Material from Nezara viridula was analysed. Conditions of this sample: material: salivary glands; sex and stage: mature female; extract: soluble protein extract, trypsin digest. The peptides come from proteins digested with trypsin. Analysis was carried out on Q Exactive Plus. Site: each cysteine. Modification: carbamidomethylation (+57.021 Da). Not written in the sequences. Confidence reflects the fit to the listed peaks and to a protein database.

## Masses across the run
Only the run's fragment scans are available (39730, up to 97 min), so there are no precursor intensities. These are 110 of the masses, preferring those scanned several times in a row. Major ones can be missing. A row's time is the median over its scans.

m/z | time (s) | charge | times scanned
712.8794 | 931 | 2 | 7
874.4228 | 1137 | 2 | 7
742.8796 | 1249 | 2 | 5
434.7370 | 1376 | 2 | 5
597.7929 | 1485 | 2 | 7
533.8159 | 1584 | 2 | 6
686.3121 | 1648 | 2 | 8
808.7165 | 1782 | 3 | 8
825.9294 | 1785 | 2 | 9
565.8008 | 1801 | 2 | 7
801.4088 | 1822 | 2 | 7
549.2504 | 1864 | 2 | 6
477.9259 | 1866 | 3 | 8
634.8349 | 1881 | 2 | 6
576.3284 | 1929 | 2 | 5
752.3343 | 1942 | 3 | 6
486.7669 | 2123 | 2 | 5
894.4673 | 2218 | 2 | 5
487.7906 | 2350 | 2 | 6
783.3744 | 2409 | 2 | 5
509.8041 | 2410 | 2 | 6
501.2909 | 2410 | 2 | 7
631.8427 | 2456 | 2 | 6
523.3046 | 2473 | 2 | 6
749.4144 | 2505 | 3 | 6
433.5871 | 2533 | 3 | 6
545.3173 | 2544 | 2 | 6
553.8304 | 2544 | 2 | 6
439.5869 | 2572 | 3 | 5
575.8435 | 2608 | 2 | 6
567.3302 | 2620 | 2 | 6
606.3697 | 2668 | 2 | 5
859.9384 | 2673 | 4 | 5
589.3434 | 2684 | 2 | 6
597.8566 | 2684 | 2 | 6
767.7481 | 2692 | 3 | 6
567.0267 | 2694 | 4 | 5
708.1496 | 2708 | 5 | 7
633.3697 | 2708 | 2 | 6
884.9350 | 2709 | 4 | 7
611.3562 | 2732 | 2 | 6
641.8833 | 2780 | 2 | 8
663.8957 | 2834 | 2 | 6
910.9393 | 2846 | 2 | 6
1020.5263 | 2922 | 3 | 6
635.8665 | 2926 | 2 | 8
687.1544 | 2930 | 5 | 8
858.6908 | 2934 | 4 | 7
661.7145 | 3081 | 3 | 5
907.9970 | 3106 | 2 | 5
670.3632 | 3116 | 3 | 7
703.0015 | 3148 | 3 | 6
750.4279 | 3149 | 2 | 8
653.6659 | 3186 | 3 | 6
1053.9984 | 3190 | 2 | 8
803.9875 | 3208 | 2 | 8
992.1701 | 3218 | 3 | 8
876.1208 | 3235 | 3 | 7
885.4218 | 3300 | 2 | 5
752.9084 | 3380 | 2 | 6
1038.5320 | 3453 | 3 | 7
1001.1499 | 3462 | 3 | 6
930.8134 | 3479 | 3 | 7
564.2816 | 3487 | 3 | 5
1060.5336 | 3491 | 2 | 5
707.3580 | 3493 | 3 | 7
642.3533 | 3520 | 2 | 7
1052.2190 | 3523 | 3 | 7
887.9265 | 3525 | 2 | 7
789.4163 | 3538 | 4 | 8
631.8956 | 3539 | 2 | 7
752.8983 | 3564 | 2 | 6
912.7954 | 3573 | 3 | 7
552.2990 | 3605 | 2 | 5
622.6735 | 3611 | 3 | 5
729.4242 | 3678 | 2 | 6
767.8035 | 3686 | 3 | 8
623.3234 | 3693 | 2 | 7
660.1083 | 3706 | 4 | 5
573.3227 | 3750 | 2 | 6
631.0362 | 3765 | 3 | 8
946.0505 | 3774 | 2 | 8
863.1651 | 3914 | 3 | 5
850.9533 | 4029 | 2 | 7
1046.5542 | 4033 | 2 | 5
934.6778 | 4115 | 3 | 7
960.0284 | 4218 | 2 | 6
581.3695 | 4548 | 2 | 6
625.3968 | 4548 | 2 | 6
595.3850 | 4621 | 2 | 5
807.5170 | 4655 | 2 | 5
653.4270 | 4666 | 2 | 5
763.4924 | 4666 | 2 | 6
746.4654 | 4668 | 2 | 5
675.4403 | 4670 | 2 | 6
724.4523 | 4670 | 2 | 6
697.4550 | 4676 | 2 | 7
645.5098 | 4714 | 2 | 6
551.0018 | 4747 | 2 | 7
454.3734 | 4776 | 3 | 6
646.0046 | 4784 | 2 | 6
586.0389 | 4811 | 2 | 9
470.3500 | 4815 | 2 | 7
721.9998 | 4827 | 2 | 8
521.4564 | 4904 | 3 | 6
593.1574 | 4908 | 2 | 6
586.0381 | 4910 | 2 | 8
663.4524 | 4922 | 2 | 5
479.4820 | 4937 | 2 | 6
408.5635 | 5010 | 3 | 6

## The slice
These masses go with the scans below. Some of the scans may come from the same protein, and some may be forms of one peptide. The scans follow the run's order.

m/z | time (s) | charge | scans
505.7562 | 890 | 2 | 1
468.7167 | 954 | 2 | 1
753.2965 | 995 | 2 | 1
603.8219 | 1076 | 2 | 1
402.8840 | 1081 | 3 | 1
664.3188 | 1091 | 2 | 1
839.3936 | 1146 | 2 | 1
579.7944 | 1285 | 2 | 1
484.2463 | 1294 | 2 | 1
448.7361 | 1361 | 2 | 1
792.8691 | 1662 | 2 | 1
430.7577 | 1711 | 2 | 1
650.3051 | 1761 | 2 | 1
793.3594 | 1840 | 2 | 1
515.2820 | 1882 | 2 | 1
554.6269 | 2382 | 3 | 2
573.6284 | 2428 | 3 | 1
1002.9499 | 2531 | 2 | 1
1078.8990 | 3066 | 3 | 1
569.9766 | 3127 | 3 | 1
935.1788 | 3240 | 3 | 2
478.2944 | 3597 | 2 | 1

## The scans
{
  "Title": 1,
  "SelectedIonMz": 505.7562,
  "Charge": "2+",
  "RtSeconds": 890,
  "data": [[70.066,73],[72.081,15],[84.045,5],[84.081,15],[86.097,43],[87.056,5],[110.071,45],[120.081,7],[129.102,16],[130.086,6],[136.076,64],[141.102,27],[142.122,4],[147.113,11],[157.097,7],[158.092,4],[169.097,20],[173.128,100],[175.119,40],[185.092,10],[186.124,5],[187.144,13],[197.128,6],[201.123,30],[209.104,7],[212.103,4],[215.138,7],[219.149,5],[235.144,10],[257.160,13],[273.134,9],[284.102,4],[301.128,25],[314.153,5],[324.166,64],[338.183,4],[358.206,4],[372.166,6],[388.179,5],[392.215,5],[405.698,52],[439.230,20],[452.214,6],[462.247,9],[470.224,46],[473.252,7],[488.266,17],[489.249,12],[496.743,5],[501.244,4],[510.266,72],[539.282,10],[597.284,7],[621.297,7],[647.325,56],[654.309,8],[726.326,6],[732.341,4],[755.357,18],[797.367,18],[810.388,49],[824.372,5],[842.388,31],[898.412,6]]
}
What each peak is:
| m/z | ion |
|---|---|
| 173.128 | a(2) |
| 510.266 | y(4) |
| 324.166 | y(5)++ |
| 136.076 | immonium Y |
| 647.325 | y(5) |
| 405.698 | y(6)++ |
| 810.388 | y(6) |
| 110.071 | immonium H |
| 86.097 | immonium L/I |
| 175.119 | y(1) |
| 201.123 | b(2) |
| 301.128 | int. YH |
| 439.230 | y(3) |
| 273.134 | int. YH-CO |
| 209.104 | int. HA |
| 473.252 | a(4) |
| 372.166 | int. YHA |
| 158.092 | y(1)-NH3 |
| 338.183 | y(2) |
| 501.244 | b(4) |
Best candidate: SIYHATYR
Probability correct: 99%

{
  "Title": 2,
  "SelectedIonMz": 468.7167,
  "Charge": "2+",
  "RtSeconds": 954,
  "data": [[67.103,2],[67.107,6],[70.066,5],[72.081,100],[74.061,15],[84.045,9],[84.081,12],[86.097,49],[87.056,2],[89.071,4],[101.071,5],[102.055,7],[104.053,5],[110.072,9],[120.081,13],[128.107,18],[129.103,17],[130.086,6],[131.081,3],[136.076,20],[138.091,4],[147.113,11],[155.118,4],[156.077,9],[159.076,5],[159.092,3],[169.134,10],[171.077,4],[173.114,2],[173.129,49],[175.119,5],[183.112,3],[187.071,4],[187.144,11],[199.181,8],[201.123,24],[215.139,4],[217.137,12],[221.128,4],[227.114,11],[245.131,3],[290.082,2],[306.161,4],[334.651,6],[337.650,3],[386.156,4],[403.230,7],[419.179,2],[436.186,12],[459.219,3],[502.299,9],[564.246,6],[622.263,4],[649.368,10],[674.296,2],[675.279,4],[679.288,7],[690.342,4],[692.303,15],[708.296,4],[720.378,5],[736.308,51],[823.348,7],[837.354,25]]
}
What each peak is:
| m/z | ion |
|---|---|
| 72.081 | immonium V |
| 736.308 | y(6) |
| 173.129 | a(2) |
| 837.354 | y(7) |
| 201.123 | b(2) |
| 129.103 | y(1)-H2O |
| 74.061 | immonium T |
| 436.186 | y(3) |
| 84.081 | immonium K-NH3 |
| 147.113 | y(1) |
| 84.045 | immonium E-H2O |
| 679.288 | y(5) |
| 102.055 | immonium E |
| 130.086 | y(1)-NH3 |
| 159.076 | int. TG |
| 622.263 | y(4) |
| 131.081 | int. TG-CO |
| 183.112 | b(2)-H2O |
| 159.092 | immonium W |
| 419.179 | y(7)++ |
| 290.082 | int. CE |
Best candidate: VTGGWCEK
Probability correct: 99%

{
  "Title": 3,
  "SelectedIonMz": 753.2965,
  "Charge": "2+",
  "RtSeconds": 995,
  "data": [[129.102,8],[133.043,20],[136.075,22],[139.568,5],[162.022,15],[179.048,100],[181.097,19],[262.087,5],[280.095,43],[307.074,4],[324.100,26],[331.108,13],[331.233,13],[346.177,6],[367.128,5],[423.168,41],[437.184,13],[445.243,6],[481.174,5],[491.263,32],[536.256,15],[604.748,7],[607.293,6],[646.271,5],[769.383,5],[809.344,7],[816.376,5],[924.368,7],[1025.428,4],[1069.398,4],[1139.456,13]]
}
What each peak is:
| m/z | ion |
|---|---|
| 179.048 | y(1) |
| 280.095 | y(2) |
| 324.100 | b(2) |
| 136.075 | immonium Y |
| 133.043 | immonium C(cam) |
| 1139.456 | b(9) |
| 437.184 | b(3) |
| 924.368 | b(7) |
| 604.748 | b(10)-H2O++ |
| 809.344 | b(6) |
| 367.128 | y(3) |
| 262.087 | y(2)-H2O |
| 481.174 | y(4) |
| 1025.428 | b(8) |
| 1069.398 | y(9) |
Best candidate: YCLKDEDTNSTC
Probability correct: 99%

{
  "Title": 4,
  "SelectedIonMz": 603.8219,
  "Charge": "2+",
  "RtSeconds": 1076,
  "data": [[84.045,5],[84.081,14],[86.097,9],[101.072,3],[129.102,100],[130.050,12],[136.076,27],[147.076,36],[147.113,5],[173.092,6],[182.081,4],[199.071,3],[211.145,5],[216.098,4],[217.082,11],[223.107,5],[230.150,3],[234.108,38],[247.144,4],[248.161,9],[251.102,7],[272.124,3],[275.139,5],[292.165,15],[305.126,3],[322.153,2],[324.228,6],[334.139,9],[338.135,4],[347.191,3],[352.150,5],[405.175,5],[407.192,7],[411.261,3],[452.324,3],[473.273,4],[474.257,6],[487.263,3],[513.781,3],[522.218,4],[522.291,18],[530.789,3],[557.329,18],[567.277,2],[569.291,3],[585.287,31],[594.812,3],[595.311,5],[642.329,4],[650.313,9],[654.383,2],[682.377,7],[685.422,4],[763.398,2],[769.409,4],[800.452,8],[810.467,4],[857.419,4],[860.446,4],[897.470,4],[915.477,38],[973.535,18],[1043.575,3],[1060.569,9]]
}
What each peak is:
| m/z | ion |
|---|---|
| 234.108 | y(2) |
| 915.477 | y(8) |
| 147.076 | y(1) |
| 136.076 | immonium Y |
| 522.291 | y(9)++ |
| 557.329 | y(5) |
| 973.535 | b(8) |
| 292.165 | b(2) |
| 84.081 | immonium K-NH3 |
| 130.050 | y(1)-NH3 |
| 217.082 | y(2)-NH3 |
| 86.097 | immonium L/I |
| 1060.569 | b(9) |
| 650.313 | b(5) |
| 800.452 | y(7) |
| 407.192 | b(3) |
| 324.228 | int. PLL |
| 275.139 | b(2)-NH3 |
| 211.145 | int. PL |
| 595.311 | parent-NH3++ |
| 84.045 | immonium Q-NH3 |
| 860.446 | b(7) |
| 216.098 | y(2)-H2O |
| 522.218 | b(4) |
| 897.470 | y(8)-H2O |
| 685.422 | y(6) |
| 347.191 | y(3) |
| 101.072 | immonium Q |
| 411.261 | int. PLLS |
| 513.781 | y(9)-NH3++ |
| 530.789 | b(9)++ |
| 594.812 | parent-H2O++ |
| 1043.575 | y(9) |
| 452.324 | int. KPLL |
Best candidate: YKDDKPLLSQ
Probability correct: 99%

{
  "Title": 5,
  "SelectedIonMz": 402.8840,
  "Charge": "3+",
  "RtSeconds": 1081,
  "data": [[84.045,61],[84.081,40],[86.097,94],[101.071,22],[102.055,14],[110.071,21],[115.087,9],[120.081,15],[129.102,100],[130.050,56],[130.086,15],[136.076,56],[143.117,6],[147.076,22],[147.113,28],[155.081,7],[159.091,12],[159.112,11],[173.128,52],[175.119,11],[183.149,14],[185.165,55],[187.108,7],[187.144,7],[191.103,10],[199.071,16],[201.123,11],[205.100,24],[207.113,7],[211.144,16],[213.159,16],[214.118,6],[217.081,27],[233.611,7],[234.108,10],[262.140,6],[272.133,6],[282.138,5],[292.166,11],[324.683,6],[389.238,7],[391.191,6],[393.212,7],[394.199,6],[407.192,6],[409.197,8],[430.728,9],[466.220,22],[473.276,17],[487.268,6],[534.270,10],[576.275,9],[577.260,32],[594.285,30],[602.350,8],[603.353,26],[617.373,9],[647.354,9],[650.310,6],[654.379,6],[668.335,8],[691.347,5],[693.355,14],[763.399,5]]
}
The same neutral mass as scan 4, in a different charge state and at about the same time. The peaks in common include that scan's b(2), b(3), b(5), y(1) and y(2).
What each peak is:
| m/z | ion |
|---|---|
| 86.097 | immonium L/I |
| 84.045 | immonium Q-NH3 |
| 136.076 | immonium Y |
| 130.050 | y(1)-NH3 |
| 84.081 | immonium K-NH3 |
| 217.081 | y(2)-NH3 |
| 101.071 | immonium Q |
| 147.076 | y(1) |
| 292.166 | b(2) |
| 234.108 | y(2) |
| 430.728 | b(7)++ |
| 650.310 | b(5) |
| 487.268 | b(8)++ |
| 407.192 | b(3) |
Best candidate: YKDDKPLLSQ
Probability correct: 98%

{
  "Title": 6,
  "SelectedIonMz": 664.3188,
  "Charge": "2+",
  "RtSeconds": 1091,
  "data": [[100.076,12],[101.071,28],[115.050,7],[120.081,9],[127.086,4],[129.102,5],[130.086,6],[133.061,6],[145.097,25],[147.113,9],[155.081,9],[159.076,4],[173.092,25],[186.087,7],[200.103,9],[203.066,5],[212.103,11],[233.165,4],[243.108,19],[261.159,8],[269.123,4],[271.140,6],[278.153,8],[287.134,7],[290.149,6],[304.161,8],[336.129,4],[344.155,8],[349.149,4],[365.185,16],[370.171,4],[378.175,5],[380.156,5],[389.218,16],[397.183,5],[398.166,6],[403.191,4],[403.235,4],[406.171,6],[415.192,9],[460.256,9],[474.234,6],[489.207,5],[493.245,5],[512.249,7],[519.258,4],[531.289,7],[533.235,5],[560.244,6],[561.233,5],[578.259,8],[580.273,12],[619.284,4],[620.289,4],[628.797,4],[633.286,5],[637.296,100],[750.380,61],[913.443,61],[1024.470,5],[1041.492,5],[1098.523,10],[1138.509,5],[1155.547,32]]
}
What each peak is:
| m/z | ion |
|---|---|
| 637.296 | y(6) |
| 750.380 | y(7) |
| 913.443 | y(8) |
| 1155.547 | y(11) |
| 101.071 | immonium Q |
| 145.097 | a(2) |
| 173.092 | b(2) |
| 243.108 | int. GGQ |
| 365.185 | y(3) |
| 580.273 | y(5) |
| 212.103 | b(3)-H2O |
| 1098.523 | y(10) |
| 155.081 | b(2)-H2O |
| 415.192 | b(5) |
| 147.113 | y(1) |
| 278.153 | y(2) |
| 344.155 | int. TGGQ |
| 578.259 | b(6) |
| 115.050 | int. GG |
| 512.249 | y(9)-H2O++ |
| 287.134 | b(4) |
| 186.087 | int. GQ |
| 398.166 | b(5)-NH3 |
| 406.171 | int. GGQY |
| 560.244 | b(6)-H2O |
| 130.086 | y(1)-NH3 |
| 397.183 | b(5)-H2O |
| 129.102 | y(1)-H2O |
| 493.245 | y(4) |
| 561.233 | b(6)-NH3 |
| 1024.470 | y(9)-NH3 |
| 1138.509 | y(11)-NH3 |
| 1041.492 | y(9) |
| 628.797 | y(12)++ |
| 159.076 | int. TG |
| 620.289 | y(12)-NH3++ |
| 269.123 | b(4)-H2O |
| 349.149 | int. GQY |
| 619.284 | y(6)-H2O |
Best candidate: ATGGQYIGSQSMK
Probability correct: 99%

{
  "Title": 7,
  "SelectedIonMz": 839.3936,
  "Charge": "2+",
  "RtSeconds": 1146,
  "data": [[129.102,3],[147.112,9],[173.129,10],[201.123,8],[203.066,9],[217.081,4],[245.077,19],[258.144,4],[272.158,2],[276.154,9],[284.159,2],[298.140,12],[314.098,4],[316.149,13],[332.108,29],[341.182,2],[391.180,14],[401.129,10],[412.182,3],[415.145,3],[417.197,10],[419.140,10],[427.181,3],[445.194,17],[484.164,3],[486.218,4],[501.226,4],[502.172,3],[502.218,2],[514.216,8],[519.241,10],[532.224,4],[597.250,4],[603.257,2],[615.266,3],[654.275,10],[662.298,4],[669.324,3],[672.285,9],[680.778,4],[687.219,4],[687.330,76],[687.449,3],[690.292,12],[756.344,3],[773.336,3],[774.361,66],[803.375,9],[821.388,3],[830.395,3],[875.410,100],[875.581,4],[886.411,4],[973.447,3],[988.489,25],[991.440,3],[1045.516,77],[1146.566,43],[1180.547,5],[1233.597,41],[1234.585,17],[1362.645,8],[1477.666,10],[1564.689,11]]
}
What each peak is:
| m/z | ion |
|---|---|
| 875.410 | y(8) |
| 1045.516 | y(10) |
| 687.330 | y(6) |
| 774.361 | y(7) |
| 1146.566 | y(11) |
| 1233.597 | y(12) |
| 332.108 | int. SDE |
| 988.489 | y(9) |
| 245.077 | int. DE |
| 445.194 | b(4) |
| 391.180 | y(3) |
| 316.149 | b(3) |
| 690.292 | b(7) |
| 298.140 | b(3)-H2O |
| 1564.689 | y(15) |
| 173.129 | a(2) |
| 417.197 | a(4) |
| 519.241 | y(4) |
| 419.140 | int. SDES |
| 1477.666 | y(14) |
| 147.112 | y(1) |
| 276.154 | y(2) |
| 803.375 | b(8) |
| 672.285 | b(7)-H2O |
| 203.066 | int. SD |
| 514.216 | b(5)-H2O |
| 201.123 | b(2) |
| 1362.645 | y(13) |
| 662.298 | a(7) |
| 217.081 | int. ES |
| 258.144 | y(2)-H2O |
| 314.098 | int. SDE-H2O |
| 532.224 | b(5) |
| 886.411 | b(9)-H2O |
| 501.226 | y(4)-H2O |
| 412.182 | int. PAQD |
| 669.324 | y(6)-H2O |
| 129.102 | y(1)-H2O |
| 991.440 | b(10) |
| 830.395 | parent-H2O++ |
| 427.181 | b(4)-H2O |
| 973.447 | b(10)-H2O |
| 615.266 | b(6)-H2O |
| 756.344 | y(7)-H2O |
| 272.158 | int. TGL |
| 502.218 | y(4)-NH3 |
Best candidate: ISDESTGLTSPAQDEK
Probability correct: 99%

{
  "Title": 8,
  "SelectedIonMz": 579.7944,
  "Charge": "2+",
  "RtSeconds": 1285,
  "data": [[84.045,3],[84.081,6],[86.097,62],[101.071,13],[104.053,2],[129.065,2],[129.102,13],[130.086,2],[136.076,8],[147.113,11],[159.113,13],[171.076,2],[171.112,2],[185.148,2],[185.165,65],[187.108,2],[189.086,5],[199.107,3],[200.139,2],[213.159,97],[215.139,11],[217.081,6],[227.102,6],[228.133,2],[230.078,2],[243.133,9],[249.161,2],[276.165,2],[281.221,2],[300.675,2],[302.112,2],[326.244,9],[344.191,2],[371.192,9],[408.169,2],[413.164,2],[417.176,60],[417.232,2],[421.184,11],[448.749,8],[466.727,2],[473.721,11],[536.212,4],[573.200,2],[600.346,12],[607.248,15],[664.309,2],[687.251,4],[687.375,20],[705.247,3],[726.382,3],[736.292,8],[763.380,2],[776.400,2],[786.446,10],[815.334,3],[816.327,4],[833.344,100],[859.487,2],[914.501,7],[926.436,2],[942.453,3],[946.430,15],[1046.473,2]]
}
What each peak is:
| m/z | ion |
|---|---|
| 833.344 | y(7) |
| 213.159 | b(2) |
| 185.165 | a(2) |
| 86.097 | immonium L/I |
| 417.176 | y(7)++ |
| 946.430 | y(8) |
| 607.248 | y(5) |
| 129.102 | y(1)-H2O |
| 473.721 | y(8)++ |
| 147.113 | y(1) |
| 421.184 | y(3) |
| 326.244 | b(3) |
| 736.292 | y(6) |
| 227.102 | int. PE |
| 84.081 | immonium K-NH3 |
| 536.212 | y(4) |
| 816.327 | y(7)-NH3 |
| 815.334 | y(7)-H2O |
| 84.045 | immonium E-H2O |
| 199.107 | int. PE-CO |
| 413.164 | int. PEAD |
| 573.200 | int. PEADC |
| 130.086 | y(1)-NH3 |
| 408.169 | y(7)-H2O++ |
Best candidate: VIIPEADCNK
Probability correct: 99%
Likely co-fragmented peptide: LEQVSPNLTR [z=2] - b(2) 243.133, y(2) 276.165, b(3) 371.192, y(5) 600.346, y(6) 687.375, y(7) 786.446, y(8) 914.501

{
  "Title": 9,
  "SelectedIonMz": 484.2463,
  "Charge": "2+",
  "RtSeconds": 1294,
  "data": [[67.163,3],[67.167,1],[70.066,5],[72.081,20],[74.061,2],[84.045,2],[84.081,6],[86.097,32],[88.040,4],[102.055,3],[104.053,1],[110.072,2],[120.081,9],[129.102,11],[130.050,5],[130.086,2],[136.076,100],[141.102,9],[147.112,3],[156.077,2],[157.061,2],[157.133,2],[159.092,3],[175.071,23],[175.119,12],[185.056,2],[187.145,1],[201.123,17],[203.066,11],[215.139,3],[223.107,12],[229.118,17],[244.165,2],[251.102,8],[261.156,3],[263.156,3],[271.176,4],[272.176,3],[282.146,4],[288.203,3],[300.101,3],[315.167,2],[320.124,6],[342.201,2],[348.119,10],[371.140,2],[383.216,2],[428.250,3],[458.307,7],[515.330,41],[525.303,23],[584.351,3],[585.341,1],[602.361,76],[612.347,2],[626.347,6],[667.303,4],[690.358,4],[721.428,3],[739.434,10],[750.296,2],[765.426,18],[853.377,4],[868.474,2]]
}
What each peak is:
| m/z | ion |
|---|---|
| 136.076 | immonium Y |
| 602.361 | y(6) |
| 515.330 | y(5) |
| 86.097 | immonium L/I |
| 175.071 | a(2) |
| 765.426 | y(7) |
| 223.107 | int. SY-CO |
| 175.119 | y(1) |
| 203.066 | b(2) |
| 348.119 | b(3)-H2O |
| 251.102 | int. SY |
| 458.307 | y(4) |
| 88.040 | a(1) |
| 271.176 | y(2)-NH3 |
| 288.203 | y(2) |
| 584.351 | y(6)-H2O |
| 185.056 | b(2)-H2O |
| 315.167 | int. SGGI |
| 383.216 | y(7)++ |
| 585.341 | y(6)-NH3 |
Best candidate: DSYSGGIIR
Probability correct: 99%
Likely co-fragmented peptide: VELTPPSPK [z=2] - y(1) 147.112, b(2) 229.118, y(2) 244.165, b(3) 342.201, y(4) 428.250, y(5) 525.303, y(6) 626.347, y(7) 739.434, y(8) 868.474

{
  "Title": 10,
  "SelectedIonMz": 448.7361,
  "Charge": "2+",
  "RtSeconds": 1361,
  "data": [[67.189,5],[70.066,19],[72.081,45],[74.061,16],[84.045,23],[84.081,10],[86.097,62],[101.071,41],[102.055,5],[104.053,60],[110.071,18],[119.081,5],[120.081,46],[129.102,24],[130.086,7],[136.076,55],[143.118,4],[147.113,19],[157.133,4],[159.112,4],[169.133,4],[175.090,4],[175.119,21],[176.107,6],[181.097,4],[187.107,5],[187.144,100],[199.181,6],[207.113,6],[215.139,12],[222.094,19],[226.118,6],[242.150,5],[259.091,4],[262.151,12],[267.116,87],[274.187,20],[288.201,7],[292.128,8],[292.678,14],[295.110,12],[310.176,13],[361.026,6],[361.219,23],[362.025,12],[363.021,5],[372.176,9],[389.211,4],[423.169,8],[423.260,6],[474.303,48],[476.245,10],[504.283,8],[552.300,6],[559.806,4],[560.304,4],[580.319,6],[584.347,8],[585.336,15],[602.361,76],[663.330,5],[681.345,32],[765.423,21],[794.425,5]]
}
What each peak is:
| m/z | ion |
|---|---|
| 267.116 | a(2) |
| 602.361 | y(5) |
| 86.097 | immonium L/I |
| 104.053 | immonium M |
| 136.076 | immonium Y |
| 474.303 | y(4) |
| 72.081 | immonium V |
| 101.071 | immonium Q |
| 361.219 | y(3) |
| 84.045 | immonium Q-NH3 |
| 765.423 | y(6) |
| 175.119 | y(1) |
| 585.336 | y(5)-NH3 |
| 292.678 | y(5)-H2O++ |
| 262.151 | y(2) |
| 295.110 | b(2) |
| 423.169 | b(3) |
| 504.283 | int. YQLV |
| 292.128 | int. YQ |
| 584.347 | y(5)-H2O |
| 242.150 | int. QL |
| 187.107 | int. VS |
| 159.112 | int. VS-CO |
Best candidate: MYQLVSR
Probability correct: 99%

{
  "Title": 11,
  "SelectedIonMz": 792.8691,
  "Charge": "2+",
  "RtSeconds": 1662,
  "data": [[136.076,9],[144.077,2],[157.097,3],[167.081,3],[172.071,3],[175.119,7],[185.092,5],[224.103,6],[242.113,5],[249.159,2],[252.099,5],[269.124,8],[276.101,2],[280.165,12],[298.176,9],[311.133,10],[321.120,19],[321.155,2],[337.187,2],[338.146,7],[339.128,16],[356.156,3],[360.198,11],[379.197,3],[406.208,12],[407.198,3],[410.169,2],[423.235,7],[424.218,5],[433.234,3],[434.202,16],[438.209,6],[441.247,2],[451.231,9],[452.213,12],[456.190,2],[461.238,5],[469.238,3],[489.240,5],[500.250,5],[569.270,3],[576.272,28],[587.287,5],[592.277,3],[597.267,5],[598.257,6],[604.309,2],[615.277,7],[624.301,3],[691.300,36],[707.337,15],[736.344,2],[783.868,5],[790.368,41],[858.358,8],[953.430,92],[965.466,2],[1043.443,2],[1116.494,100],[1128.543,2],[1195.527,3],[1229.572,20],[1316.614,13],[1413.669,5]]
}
What each peak is:
| m/z | ion |
|---|---|
| 1116.494 | y(9) |
| 953.430 | y(8) |
| 790.368 | y(7) |
| 691.300 | y(6) |
| 576.272 | y(5) |
| 1229.572 | y(10) |
| 339.128 | b(4)-NH3 |
| 707.337 | y(12)++ |
| 1316.614 | y(11) |
| 280.165 | int. PSL-H2O |
| 452.213 | b(5)-NH3 |
| 360.198 | y(3) |
| 451.231 | b(5)-H2O |
| 136.076 | immonium Y |
| 298.176 | int. PSL |
| 269.124 | b(3) |
| 338.146 | b(4)-H2O |
| 175.119 | y(1) |
| 615.277 | b(6)-NH3 |
| 224.103 | int. GPS-H2O |
| 489.240 | y(4) |
| 252.099 | b(3)-NH3 |
| 461.238 | int. PSLY |
| 1413.669 | y(12) |
| 242.113 | int. GPS |
| 185.092 | int. PS |
| 783.868 | parent-H2O++ |
| 356.156 | b(4) |
| 172.071 | b(2) |
| 624.301 | int. PSLYY |
| 469.238 | b(5) |
| 167.081 | int. PS-H2O |
| 157.097 | int. PS-CO |
| 144.077 | a(2) |
| 441.247 | a(5) |
Best candidate: NGPSLYYVDSEGQR
Probability correct: 99%

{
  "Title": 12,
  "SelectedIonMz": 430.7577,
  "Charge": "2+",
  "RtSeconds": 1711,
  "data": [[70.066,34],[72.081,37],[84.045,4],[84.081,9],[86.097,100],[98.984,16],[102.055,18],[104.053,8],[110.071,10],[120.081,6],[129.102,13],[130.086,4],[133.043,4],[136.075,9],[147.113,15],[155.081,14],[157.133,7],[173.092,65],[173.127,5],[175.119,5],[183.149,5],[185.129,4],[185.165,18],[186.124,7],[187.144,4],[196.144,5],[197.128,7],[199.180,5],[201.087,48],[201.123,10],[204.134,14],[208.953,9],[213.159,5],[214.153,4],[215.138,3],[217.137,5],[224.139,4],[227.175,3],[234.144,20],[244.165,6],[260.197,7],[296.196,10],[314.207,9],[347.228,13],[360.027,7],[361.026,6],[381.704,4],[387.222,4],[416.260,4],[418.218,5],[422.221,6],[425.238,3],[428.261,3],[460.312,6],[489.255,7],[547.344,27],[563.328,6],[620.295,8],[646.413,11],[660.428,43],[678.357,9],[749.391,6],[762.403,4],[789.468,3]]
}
What each peak is:
| m/z | ion |
|---|---|
| 86.097 | immonium L/I |
| 173.092 | a(2) |
| 201.087 | b(2) |
| 660.428 | y(6) |
| 547.344 | y(5) |
| 234.144 | y(2) |
| 102.055 | immonium E |
| 147.113 | y(1) |
| 347.228 | y(3) |
| 129.102 | y(1)-H2O |
| 201.123 | int. LS |
| 296.196 | int. LSL-H2O |
| 314.207 | int. LSL |
| 84.081 | immonium K-NH3 |
| 460.312 | y(4) |
| 173.127 | int. LS-CO |
| 199.180 | int. LL-CO |
| 84.045 | immonium E-H2O |
| 130.086 | y(1)-NH3 |
| 227.175 | int. LL |
| 789.468 | y(7) |
Best candidate: AELSLLSK
Probability correct: 99%

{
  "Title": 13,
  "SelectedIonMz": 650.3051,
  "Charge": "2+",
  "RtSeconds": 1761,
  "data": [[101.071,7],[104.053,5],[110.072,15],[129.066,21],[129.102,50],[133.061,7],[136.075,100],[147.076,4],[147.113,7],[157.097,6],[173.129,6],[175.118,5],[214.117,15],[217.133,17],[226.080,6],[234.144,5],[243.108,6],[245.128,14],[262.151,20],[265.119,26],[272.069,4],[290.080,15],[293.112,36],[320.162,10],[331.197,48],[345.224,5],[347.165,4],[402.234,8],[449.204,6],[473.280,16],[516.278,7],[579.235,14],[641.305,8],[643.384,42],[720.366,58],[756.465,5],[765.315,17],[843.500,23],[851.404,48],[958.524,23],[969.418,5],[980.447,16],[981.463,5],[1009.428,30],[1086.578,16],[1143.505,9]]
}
What each peak is:
| m/z | ion |
|---|---|
| 136.075 | immonium Y |
| 720.366 | y(7) |
| 129.102 | a(2) |
| 851.404 | y(8) |
| 331.197 | y(3) |
| 293.112 | int. YE |
| 265.119 | int. YE-CO |
| 980.447 | y(9) |
| 320.162 | b(3) |
| 1143.505 | y(10) |
| 402.234 | y(4) |
| 641.305 | parent-H2O++ |
| 147.113 | y(1) |
| 516.278 | y(5) |
| 157.097 | b(2) |
| 449.204 | b(4) |
| 969.418 | b(9) |
| 104.053 | immonium M |
| 234.144 | y(2) |
Best candidate: GVYEMGFNAPSK
Probability correct: 99%
Likely co-fragmented peptide: VNQDSLGIQGLR [z=2] - y(1) 175.118, b(2) 214.117, y(3) 345.224, y(4) 473.280, y(6) 643.384, y(8) 843.500, y(9) 958.524

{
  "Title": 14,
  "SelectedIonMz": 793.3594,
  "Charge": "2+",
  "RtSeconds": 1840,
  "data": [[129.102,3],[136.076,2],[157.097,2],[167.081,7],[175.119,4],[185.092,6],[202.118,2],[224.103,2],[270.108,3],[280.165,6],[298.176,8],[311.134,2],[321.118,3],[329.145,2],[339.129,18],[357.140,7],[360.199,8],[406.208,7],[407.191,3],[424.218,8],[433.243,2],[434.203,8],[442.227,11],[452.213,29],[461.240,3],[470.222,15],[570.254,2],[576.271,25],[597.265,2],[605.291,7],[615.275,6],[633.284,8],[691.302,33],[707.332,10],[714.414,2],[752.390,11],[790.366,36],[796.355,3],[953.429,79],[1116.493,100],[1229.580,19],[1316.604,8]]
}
Relative to scan 11, the neutral mass is about 0.98 Da heavier. Shared peaks include scan 11's y(5), y(6), y(7), y(8), y(9), y(10), y(11) and y(12)++. Shifted by that mass: that scan's b(3) to 270.108, b(4) to 357.140, b(5) to 470.222.
What each peak is:
| m/z | ion |
|---|---|
| 1116.493 | y(9) |
| 953.429 | y(8) |
| 790.366 | y(7) |
| 691.302 | y(6) |
| 452.213 | b(5)-H2O |
| 576.271 | y(5) |
| 1229.580 | y(10) |
| 339.129 | b(4)-H2O |
| 470.222 | b(5) |
| 442.227 | a(5) |
| 707.332 | y(12)++ |
| 360.199 | y(3) |
| 1316.604 | y(11) |
| 298.176 | int. PSL |
| 633.284 | b(6) |
| 605.291 | a(6) |
| 357.140 | b(4) |
| 167.081 | int. PS-H2O |
| 280.165 | int. PSL-H2O |
| 615.275 | b(6)-H2O |
| 185.092 | int. PS |
| 175.119 | y(1) |
| 461.240 | int. PSLY |
| 270.108 | b(3) |
| 796.355 | b(7) |
| 329.145 | a(4) |
| 157.097 | int. PS-CO |
| 136.076 | immonium Y |
Best candidate: N[+0.9840]GPSLYYVDSEGQR
Probability correct: 99%

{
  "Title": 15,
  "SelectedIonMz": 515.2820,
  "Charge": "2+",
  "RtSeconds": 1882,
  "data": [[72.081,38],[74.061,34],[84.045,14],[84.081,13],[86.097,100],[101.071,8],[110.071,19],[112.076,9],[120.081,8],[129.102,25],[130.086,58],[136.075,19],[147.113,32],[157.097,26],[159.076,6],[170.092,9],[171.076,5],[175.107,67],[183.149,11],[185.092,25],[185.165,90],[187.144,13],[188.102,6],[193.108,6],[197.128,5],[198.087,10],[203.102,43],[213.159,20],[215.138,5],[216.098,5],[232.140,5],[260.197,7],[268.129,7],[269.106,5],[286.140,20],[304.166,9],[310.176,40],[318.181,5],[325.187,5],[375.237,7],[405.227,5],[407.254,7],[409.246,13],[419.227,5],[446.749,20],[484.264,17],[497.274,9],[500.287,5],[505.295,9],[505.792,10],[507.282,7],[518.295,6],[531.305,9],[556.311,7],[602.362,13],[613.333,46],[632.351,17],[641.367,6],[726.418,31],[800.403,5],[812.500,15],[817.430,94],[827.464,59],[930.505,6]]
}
What each peak is:
| m/z | ion |
|---|---|
| 86.097 | immonium L/I |
| 175.107 | a(2) |
| 827.464 | y(7) |
| 130.086 | y(1)-NH3 |
| 613.333 | y(5) |
| 203.102 | b(2) |
| 310.176 | y(2) |
| 72.081 | immonium V |
| 74.061 | a(1) |
| 147.113 | y(1) |
| 726.418 | y(6) |
| 185.092 | b(2)-H2O |
| 129.102 | y(1)-H2O |
| 286.140 | b(3)-H2O |
| 136.075 | immonium Y |
| 187.144 | int. TL-CO |
| 84.081 | immonium K-NH3 |
| 409.246 | y(3) |
| 304.166 | int. GFV |
| 120.081 | immonium F |
| 556.311 | y(4) |
| 215.138 | int. TL |
| 318.181 | int. LGF |
| 197.128 | int. TL-H2O |
| 405.227 | y(7)-H2O++ |
| 419.227 | int. TLGF |
Best candidate: TTTLGFVYK
Probability correct: 99%

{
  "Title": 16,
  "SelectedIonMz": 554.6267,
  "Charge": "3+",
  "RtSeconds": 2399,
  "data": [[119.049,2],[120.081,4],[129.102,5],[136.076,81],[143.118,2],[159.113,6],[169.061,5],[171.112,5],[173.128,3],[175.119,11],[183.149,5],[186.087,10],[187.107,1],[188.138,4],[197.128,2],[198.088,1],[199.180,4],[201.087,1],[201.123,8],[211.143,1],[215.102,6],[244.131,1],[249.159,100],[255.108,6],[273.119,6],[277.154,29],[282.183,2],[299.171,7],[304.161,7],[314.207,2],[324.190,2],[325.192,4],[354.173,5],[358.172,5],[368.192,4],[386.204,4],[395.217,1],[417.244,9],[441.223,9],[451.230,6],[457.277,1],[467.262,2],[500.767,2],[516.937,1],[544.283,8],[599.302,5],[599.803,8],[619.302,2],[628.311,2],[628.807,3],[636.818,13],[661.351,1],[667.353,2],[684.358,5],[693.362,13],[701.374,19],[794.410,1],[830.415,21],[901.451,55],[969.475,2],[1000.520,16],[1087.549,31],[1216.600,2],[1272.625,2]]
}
What each peak is:
| m/z | ion |
|---|---|
| 249.159 | a(2) |
| 136.076 | immonium Y |
| 901.451 | y(7) |
| 1087.549 | y(9) |
| 277.154 | b(2) |
| 830.415 | y(6) |
| 701.374 | y(5) |
| 1000.520 | y(8) |
| 693.362 | y(12)++ |
| 636.818 | y(11)++ |
| 175.119 | y(1) |
| 186.087 | int. GQ |
| 417.244 | y(3) |
| 544.283 | y(9)++ |
| 599.803 | y(10)-H2O++ 13C |
| 304.161 | y(2) |
| 299.171 | int. LGQ |
| 255.108 | int. GQS-H2O |
| 273.119 | int. GQS |
| 451.230 | y(7)++ |
| 159.113 | int. SV-CO |
| 599.302 | y(10)-H2O++ |
| 171.112 | int. LG |
| 120.081 | immonium F |
| 386.204 | int. LGQS |
| 628.807 | y(11)-NH3++ 13C |
| 628.311 | y(11)-NH3++ |
| 500.767 | y(8)++ |
| 1272.625 | y(11) |
| 143.118 | int. LG-CO |
| 201.087 | int. AE |
| 187.107 | int. SV |
Best candidate: YILGQSVAEFHLER
Probability correct: 99%

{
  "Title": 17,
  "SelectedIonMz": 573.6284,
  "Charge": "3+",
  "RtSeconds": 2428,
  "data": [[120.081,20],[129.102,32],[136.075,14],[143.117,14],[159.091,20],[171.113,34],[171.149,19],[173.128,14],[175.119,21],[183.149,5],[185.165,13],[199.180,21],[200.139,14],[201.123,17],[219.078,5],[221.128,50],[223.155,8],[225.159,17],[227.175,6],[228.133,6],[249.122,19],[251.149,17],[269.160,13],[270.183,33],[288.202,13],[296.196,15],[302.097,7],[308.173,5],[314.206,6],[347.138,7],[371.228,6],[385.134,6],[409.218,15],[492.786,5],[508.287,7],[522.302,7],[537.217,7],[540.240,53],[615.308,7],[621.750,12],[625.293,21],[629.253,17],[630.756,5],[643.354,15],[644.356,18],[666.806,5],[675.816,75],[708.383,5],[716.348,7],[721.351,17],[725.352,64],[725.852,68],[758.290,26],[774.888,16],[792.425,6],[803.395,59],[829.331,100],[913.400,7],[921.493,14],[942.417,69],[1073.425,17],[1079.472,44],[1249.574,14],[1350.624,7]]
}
What each peak is:
| m/z | ion |
|---|---|
| 829.331 | y(6) |
| 675.816 | y(11)++ |
| 942.417 | y(7) |
| 725.852 | y(12)++ 13C |
| 725.352 | y(12)++ |
| 803.395 | y(14)++ |
| 540.240 | y(8)++ |
| 1079.472 | y(8) |
| 171.113 | b(2) |
| 270.183 | b(3) |
| 758.290 | y(5) |
| 175.119 | y(1) |
| 625.293 | y(10)++ |
| 629.253 | y(4) |
| 251.149 | int. LH |
| 201.123 | int. VT |
| 774.888 | y(13)++ |
| 409.218 | int. TGLH |
| 1249.574 | y(10) |
| 143.117 | a(2) |
| 136.075 | immonium Y |
| 173.128 | int. VT-CO |
| 223.155 | int. LH-CO |
| 1350.624 | y(11) |
| 716.348 | y(12)-H2O++ |
| 371.228 | int. VTGL |
| 308.173 | int. GLH |
| 666.806 | y(11)-H2O++ |
Best candidate: LGVVTGLHLAEMCYR
Probability correct: 99%

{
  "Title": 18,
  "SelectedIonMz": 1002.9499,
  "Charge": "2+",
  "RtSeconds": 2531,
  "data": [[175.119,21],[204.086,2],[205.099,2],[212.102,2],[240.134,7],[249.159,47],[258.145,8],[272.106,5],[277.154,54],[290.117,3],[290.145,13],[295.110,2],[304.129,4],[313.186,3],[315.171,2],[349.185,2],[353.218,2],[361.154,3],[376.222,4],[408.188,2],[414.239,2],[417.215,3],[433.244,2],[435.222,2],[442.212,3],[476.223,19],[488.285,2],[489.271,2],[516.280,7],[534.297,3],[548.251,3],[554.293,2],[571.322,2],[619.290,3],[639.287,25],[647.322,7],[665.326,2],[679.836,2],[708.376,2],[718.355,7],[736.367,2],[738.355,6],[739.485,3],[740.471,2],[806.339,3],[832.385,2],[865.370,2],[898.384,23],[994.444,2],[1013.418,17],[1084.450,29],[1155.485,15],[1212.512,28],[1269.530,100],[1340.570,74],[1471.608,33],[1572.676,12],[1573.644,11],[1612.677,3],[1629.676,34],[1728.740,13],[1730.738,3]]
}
What each peak is:
| m/z | ion |
|---|---|
| 1269.530 | y(11) |
| 1340.570 | y(12) |
| 277.154 | b(2) |
| 249.159 | a(2) |
| 1629.676 | y(15) |
| 1471.608 | y(13) |
| 1084.450 | y(8) |
| 1212.512 | y(10) |
| 639.287 | y(4) |
| 898.384 | y(6) |
| 175.119 | y(1) |
| 476.223 | y(3) |
| 1013.418 | y(7) |
| 1155.485 | y(9) |
| 290.145 | y(2) |
| 1728.740 | y(16) |
| 258.145 | int. VGT |
| 240.134 | int. VGT-H2O |
| 516.280 | b(5)-H2O |
| 647.322 | b(6)-H2O |
| 718.355 | b(7)-H2O |
| 738.355 | y(5) |
| 272.106 | int. GTM-H2O |
| 376.222 | b(3) |
| 290.117 | int. GTM |
| 361.154 | int. GTMA |
| 534.297 | b(5) |
| 806.339 | y(15)-H2O++ |
| 433.244 | b(4) |
| 708.376 | a(7) |
| 994.444 | parent-NH3++ |
| 665.326 | b(6) |
| 736.367 | b(7) |
Best candidate: YLVGTMAGGAADCVYWDR
Probability correct: 99%

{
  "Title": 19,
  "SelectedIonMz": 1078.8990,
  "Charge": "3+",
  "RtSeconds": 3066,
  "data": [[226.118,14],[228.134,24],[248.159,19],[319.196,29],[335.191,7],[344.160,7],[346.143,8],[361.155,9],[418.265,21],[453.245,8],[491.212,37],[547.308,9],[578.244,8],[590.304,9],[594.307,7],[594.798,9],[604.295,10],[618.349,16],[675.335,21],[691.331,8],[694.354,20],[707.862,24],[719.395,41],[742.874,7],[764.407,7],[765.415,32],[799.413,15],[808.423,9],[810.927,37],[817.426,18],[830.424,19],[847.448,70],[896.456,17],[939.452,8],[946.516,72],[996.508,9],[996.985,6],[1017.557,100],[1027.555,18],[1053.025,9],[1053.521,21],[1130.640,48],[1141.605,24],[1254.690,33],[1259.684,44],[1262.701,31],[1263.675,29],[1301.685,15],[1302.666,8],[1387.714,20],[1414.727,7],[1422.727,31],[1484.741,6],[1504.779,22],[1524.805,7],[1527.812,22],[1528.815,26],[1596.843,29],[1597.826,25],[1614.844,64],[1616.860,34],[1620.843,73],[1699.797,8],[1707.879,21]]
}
What each peak is:
| m/z | ion |
|---|---|
| 1017.557 | y(10) |
| 1620.843 | y(15) |
| 946.516 | y(9) |
| 847.448 | y(8) |
| 1614.844 | b(14) |
| 1130.640 | y(11) |
| 1259.684 | y(12) |
| 719.395 | y(7) |
| 491.212 | int. PTYE |
| 810.927 | y(15)++ |
| 1254.690 | b(11) |
| 1422.727 | y(13) |
| 319.196 | y(3) |
| 1596.843 | b(14)-H2O |
| 1528.815 | b(13) 13C |
| 1597.826 | b(14)-NH3 |
| 228.134 | b(2) |
| 707.862 | b(12)++ |
| 1141.605 | b(10) |
| 1527.812 | b(13) |
| 1707.879 | y(16) |
| 1053.521 | b(18)++ 13C |
| 675.335 | int. PTYELA |
| 418.265 | y(4) |
| 248.159 | y(2) |
| 830.424 | y(8)-NH3 |
| 817.426 | b(7) |
| 618.349 | y(6) |
| 799.413 | b(7)-H2O |
| 226.118 | int. PQ |
| 604.295 | int. PTYEL |
| 1053.025 | b(18)++ |
| 361.155 | int. CLS |
| 590.304 | int. PQLNH |
| 547.308 | y(5) |
| 453.245 | b(4) |
| 1414.727 | b(12) |
| 764.407 | b(13)++ |
Best candidate: INPQLNHPQVLCLSPTYELAVQTAEVATK
Probability correct: 99%

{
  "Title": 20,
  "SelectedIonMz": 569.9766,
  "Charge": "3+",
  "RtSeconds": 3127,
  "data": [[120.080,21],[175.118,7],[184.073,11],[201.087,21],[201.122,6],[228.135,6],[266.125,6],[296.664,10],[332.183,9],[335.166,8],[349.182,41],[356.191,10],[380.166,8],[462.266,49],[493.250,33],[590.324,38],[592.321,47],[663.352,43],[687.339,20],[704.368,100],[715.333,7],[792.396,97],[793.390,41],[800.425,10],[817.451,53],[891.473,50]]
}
What each peak is:
| m/z | ion |
|---|---|
| 704.368 | y(6) |
| 792.396 | b(7) |
| 817.451 | y(7) |
| 891.473 | b(8) |
| 462.266 | y(4) |
| 592.321 | b(5) |
| 663.352 | b(6) |
| 349.182 | y(3) |
| 590.324 | y(5) |
| 493.250 | b(4) |
| 201.087 | int. AE |
| 687.339 | y(6)-NH3 |
| 296.664 | b(5)++ |
| 800.425 | y(7)-NH3 |
| 356.191 | int. QNL |
| 332.183 | b(6)++ |
| 380.166 | b(3) |
| 175.118 | y(1) |
| 266.125 | b(2) |
| 228.135 | int. NL |
| 201.122 | int. LS |
Best candidate: HQNLVAEVLNQLSSR
Probability correct: 99%

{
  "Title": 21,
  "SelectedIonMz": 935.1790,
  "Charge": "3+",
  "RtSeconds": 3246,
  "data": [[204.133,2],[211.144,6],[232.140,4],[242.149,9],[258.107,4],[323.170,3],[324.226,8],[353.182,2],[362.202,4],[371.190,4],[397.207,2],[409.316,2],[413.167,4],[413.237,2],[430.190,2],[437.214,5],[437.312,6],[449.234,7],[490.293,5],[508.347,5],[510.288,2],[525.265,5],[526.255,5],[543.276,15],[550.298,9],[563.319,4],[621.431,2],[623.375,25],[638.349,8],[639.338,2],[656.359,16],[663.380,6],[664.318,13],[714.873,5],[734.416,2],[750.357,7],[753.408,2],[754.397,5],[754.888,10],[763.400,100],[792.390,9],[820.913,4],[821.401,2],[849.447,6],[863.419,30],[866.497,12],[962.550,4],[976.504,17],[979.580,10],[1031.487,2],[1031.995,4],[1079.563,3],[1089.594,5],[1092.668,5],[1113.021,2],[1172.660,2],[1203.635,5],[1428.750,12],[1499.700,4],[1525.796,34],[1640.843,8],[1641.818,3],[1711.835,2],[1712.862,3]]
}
What each peak is:
| m/z | ion |
|---|---|
| 763.400 | y(15)++ |
| 1525.796 | y(15) |
| 863.419 | y(9) |
| 623.375 | int. PILLAD |
| 976.504 | y(10) |
| 656.359 | b(6) |
| 543.276 | b(5) |
| 664.318 | y(7) |
| 866.497 | b(8) |
| 1428.750 | y(14) |
| 754.888 | y(15)-NH3++ |
| 979.580 | b(9) |
| 242.149 | b(2) |
| 550.298 | int. PPQNL |
| 792.390 | y(8) |
| 324.226 | int. LPI |
| 638.349 | b(6)-H2O |
| 449.234 | y(5) |
| 663.380 | int. PPQNLI |
| 211.144 | int. LP |
| 437.312 | int. LPIL |
| 714.873 | y(14)++ |
| 525.265 | b(5)-H2O |
| 1089.594 | y(11) |
| 437.214 | int. PPQN |
| 1203.635 | y(12) |
| 526.255 | b(5)-NH3 |
| 508.347 | int. PILLA |
| 1092.668 | b(10) |
| 754.397 | y(15)-H2O++ |
| 962.550 | b(9)-NH3 |
| 371.190 | b(3) |
| 362.202 | y(4) |
| 820.913 | y(16)++ |
| 258.107 | int. QE |
| 323.170 | int. PPQ |
| 413.237 | int. LLAD |
| 397.207 | int. LADP |
| 639.338 | b(6)-NH3 |
| 204.133 | y(2) |
| 353.182 | b(3)-H2O |
| 753.408 | b(7) |
| 430.190 | int. QETA |
Best candidate: IQETALPILLADPPQNLIAQSQSGTGK
Probability correct: 99%

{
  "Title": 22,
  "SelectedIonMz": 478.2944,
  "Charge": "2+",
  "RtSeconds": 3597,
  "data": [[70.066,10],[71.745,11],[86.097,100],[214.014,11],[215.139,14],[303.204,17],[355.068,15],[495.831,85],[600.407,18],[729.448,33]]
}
What each peak is:
| m/z | ion |
|---|---|
| 86.097 | immonium L/I |
| 729.448 | y(7) |
| 600.407 | y(6) |
| 303.204 | y(3) |
Best candidate: [+42.0106]-ALEALLGVK
Probability correct: 85%

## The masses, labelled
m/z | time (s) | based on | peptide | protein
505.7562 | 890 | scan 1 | SIYHATYR | Proteasome subunit beta (A0A9P0HME9)
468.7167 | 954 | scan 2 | VTGGWCEK | RNA helicase (A0A9P0H5S9)
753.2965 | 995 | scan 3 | YCLKDEDTNSTC | Protein Malvolio (A0A9P0H0A9)
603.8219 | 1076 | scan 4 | YKDDKPLLSQ | Proteasome subunit beta (A0A9P0HME9)
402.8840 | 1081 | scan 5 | YKDDKPLLSQ | Proteasome subunit beta (A0A9P0HME9)
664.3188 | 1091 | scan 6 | ATGGQYIGSQSMK | Proteasome subunit beta (A0A9P0HME9)
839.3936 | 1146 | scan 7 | ISDESTGLTSPAQDEK | Protein Malvolio (A0A9P0H0A9)
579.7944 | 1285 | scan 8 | VIIPEADCNK | Protein Malvolio (A0A9P0H0A9)
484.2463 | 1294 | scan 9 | DSYSGGIIR | Proteasome subunit beta (A0A9P0HME9)
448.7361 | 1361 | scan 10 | MYQLVSR | Cullin-1 (A0A9P0MT43)
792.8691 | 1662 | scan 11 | NGPSLYYVDSEGQR | Proteasome subunit beta (A0A9P0HME9)
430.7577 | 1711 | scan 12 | AELSLLSK | RNA helicase (A0A9P0H5S9)
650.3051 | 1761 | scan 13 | GVYEMGFNAPSK | RNA helicase (A0A9P0H5S9)
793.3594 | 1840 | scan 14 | N[+0.9840]GPSLYYVDSEGQR | Proteasome subunit beta (A0A9P0HME9)
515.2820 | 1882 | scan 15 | TTTLGFVYK | Proteasome subunit beta (A0A9P0HME9)
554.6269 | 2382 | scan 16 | YILGQSVAEFHLER | Protein Malvolio (A0A9P0H0A9)
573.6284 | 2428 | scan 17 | LGVVTGLHLAEMCYR | Protein Malvolio (A0A9P0H0A9)
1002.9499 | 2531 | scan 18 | YLVGTMAGGAADCVYWDR | Proteasome subunit beta (A0A9P0HME9)
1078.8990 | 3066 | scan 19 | INPQLNHPQVLCLSPTYELAVQTAEVATK | RNA helicase (A0A9P0H5S9)
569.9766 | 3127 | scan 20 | HQNLVAEVLNQLSSR | Cullin-1 (A0A9P0MT43)
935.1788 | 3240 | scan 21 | IQETALPILLADPPQNLIAQSQSGTGK | RNA helicase (A0A9P0H5S9)
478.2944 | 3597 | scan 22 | [+42.0106]-ALEALLGVK | Proteasome subunit beta (A0A9P0HME9)

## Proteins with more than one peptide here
- Scans 1, 4, 5, 6, 9, 11, 14, 15, 18 and 22: 8 peptides of Proteasome subunit beta (NEZAVI_LOCUS12587, A0A9P0HME9). These scans cover residues 2-10, 70-78, 89-101, 109-126, 176-189, 228-244 and 268-277 of its 277 residues.
- Scans 2, 12, 13, 19 and 21: 5 peptides of RNA helicase (NEZAVI_LOCUS6139, A0A9P0H5S9). These scans cover residues 8-15, 59-66, 108-146 and 158-186 of its 482 residues.
- Scans 3, 7, 8, 16 and 17: 5 peptides of Protein Malvolio (NEZAVI_LOCUS3472, A0A9P0H0A9). These scans cover residues 26-51, 112-126, 538-551 and 565-576 of its 578 residues.
- Scans 10 and 20: 2 peptides of Cullin-1 (NEZAVI_LOCUS10585, A0A9P0MT43). These scans cover residues 316-322 and 718-732 of its 767 residues.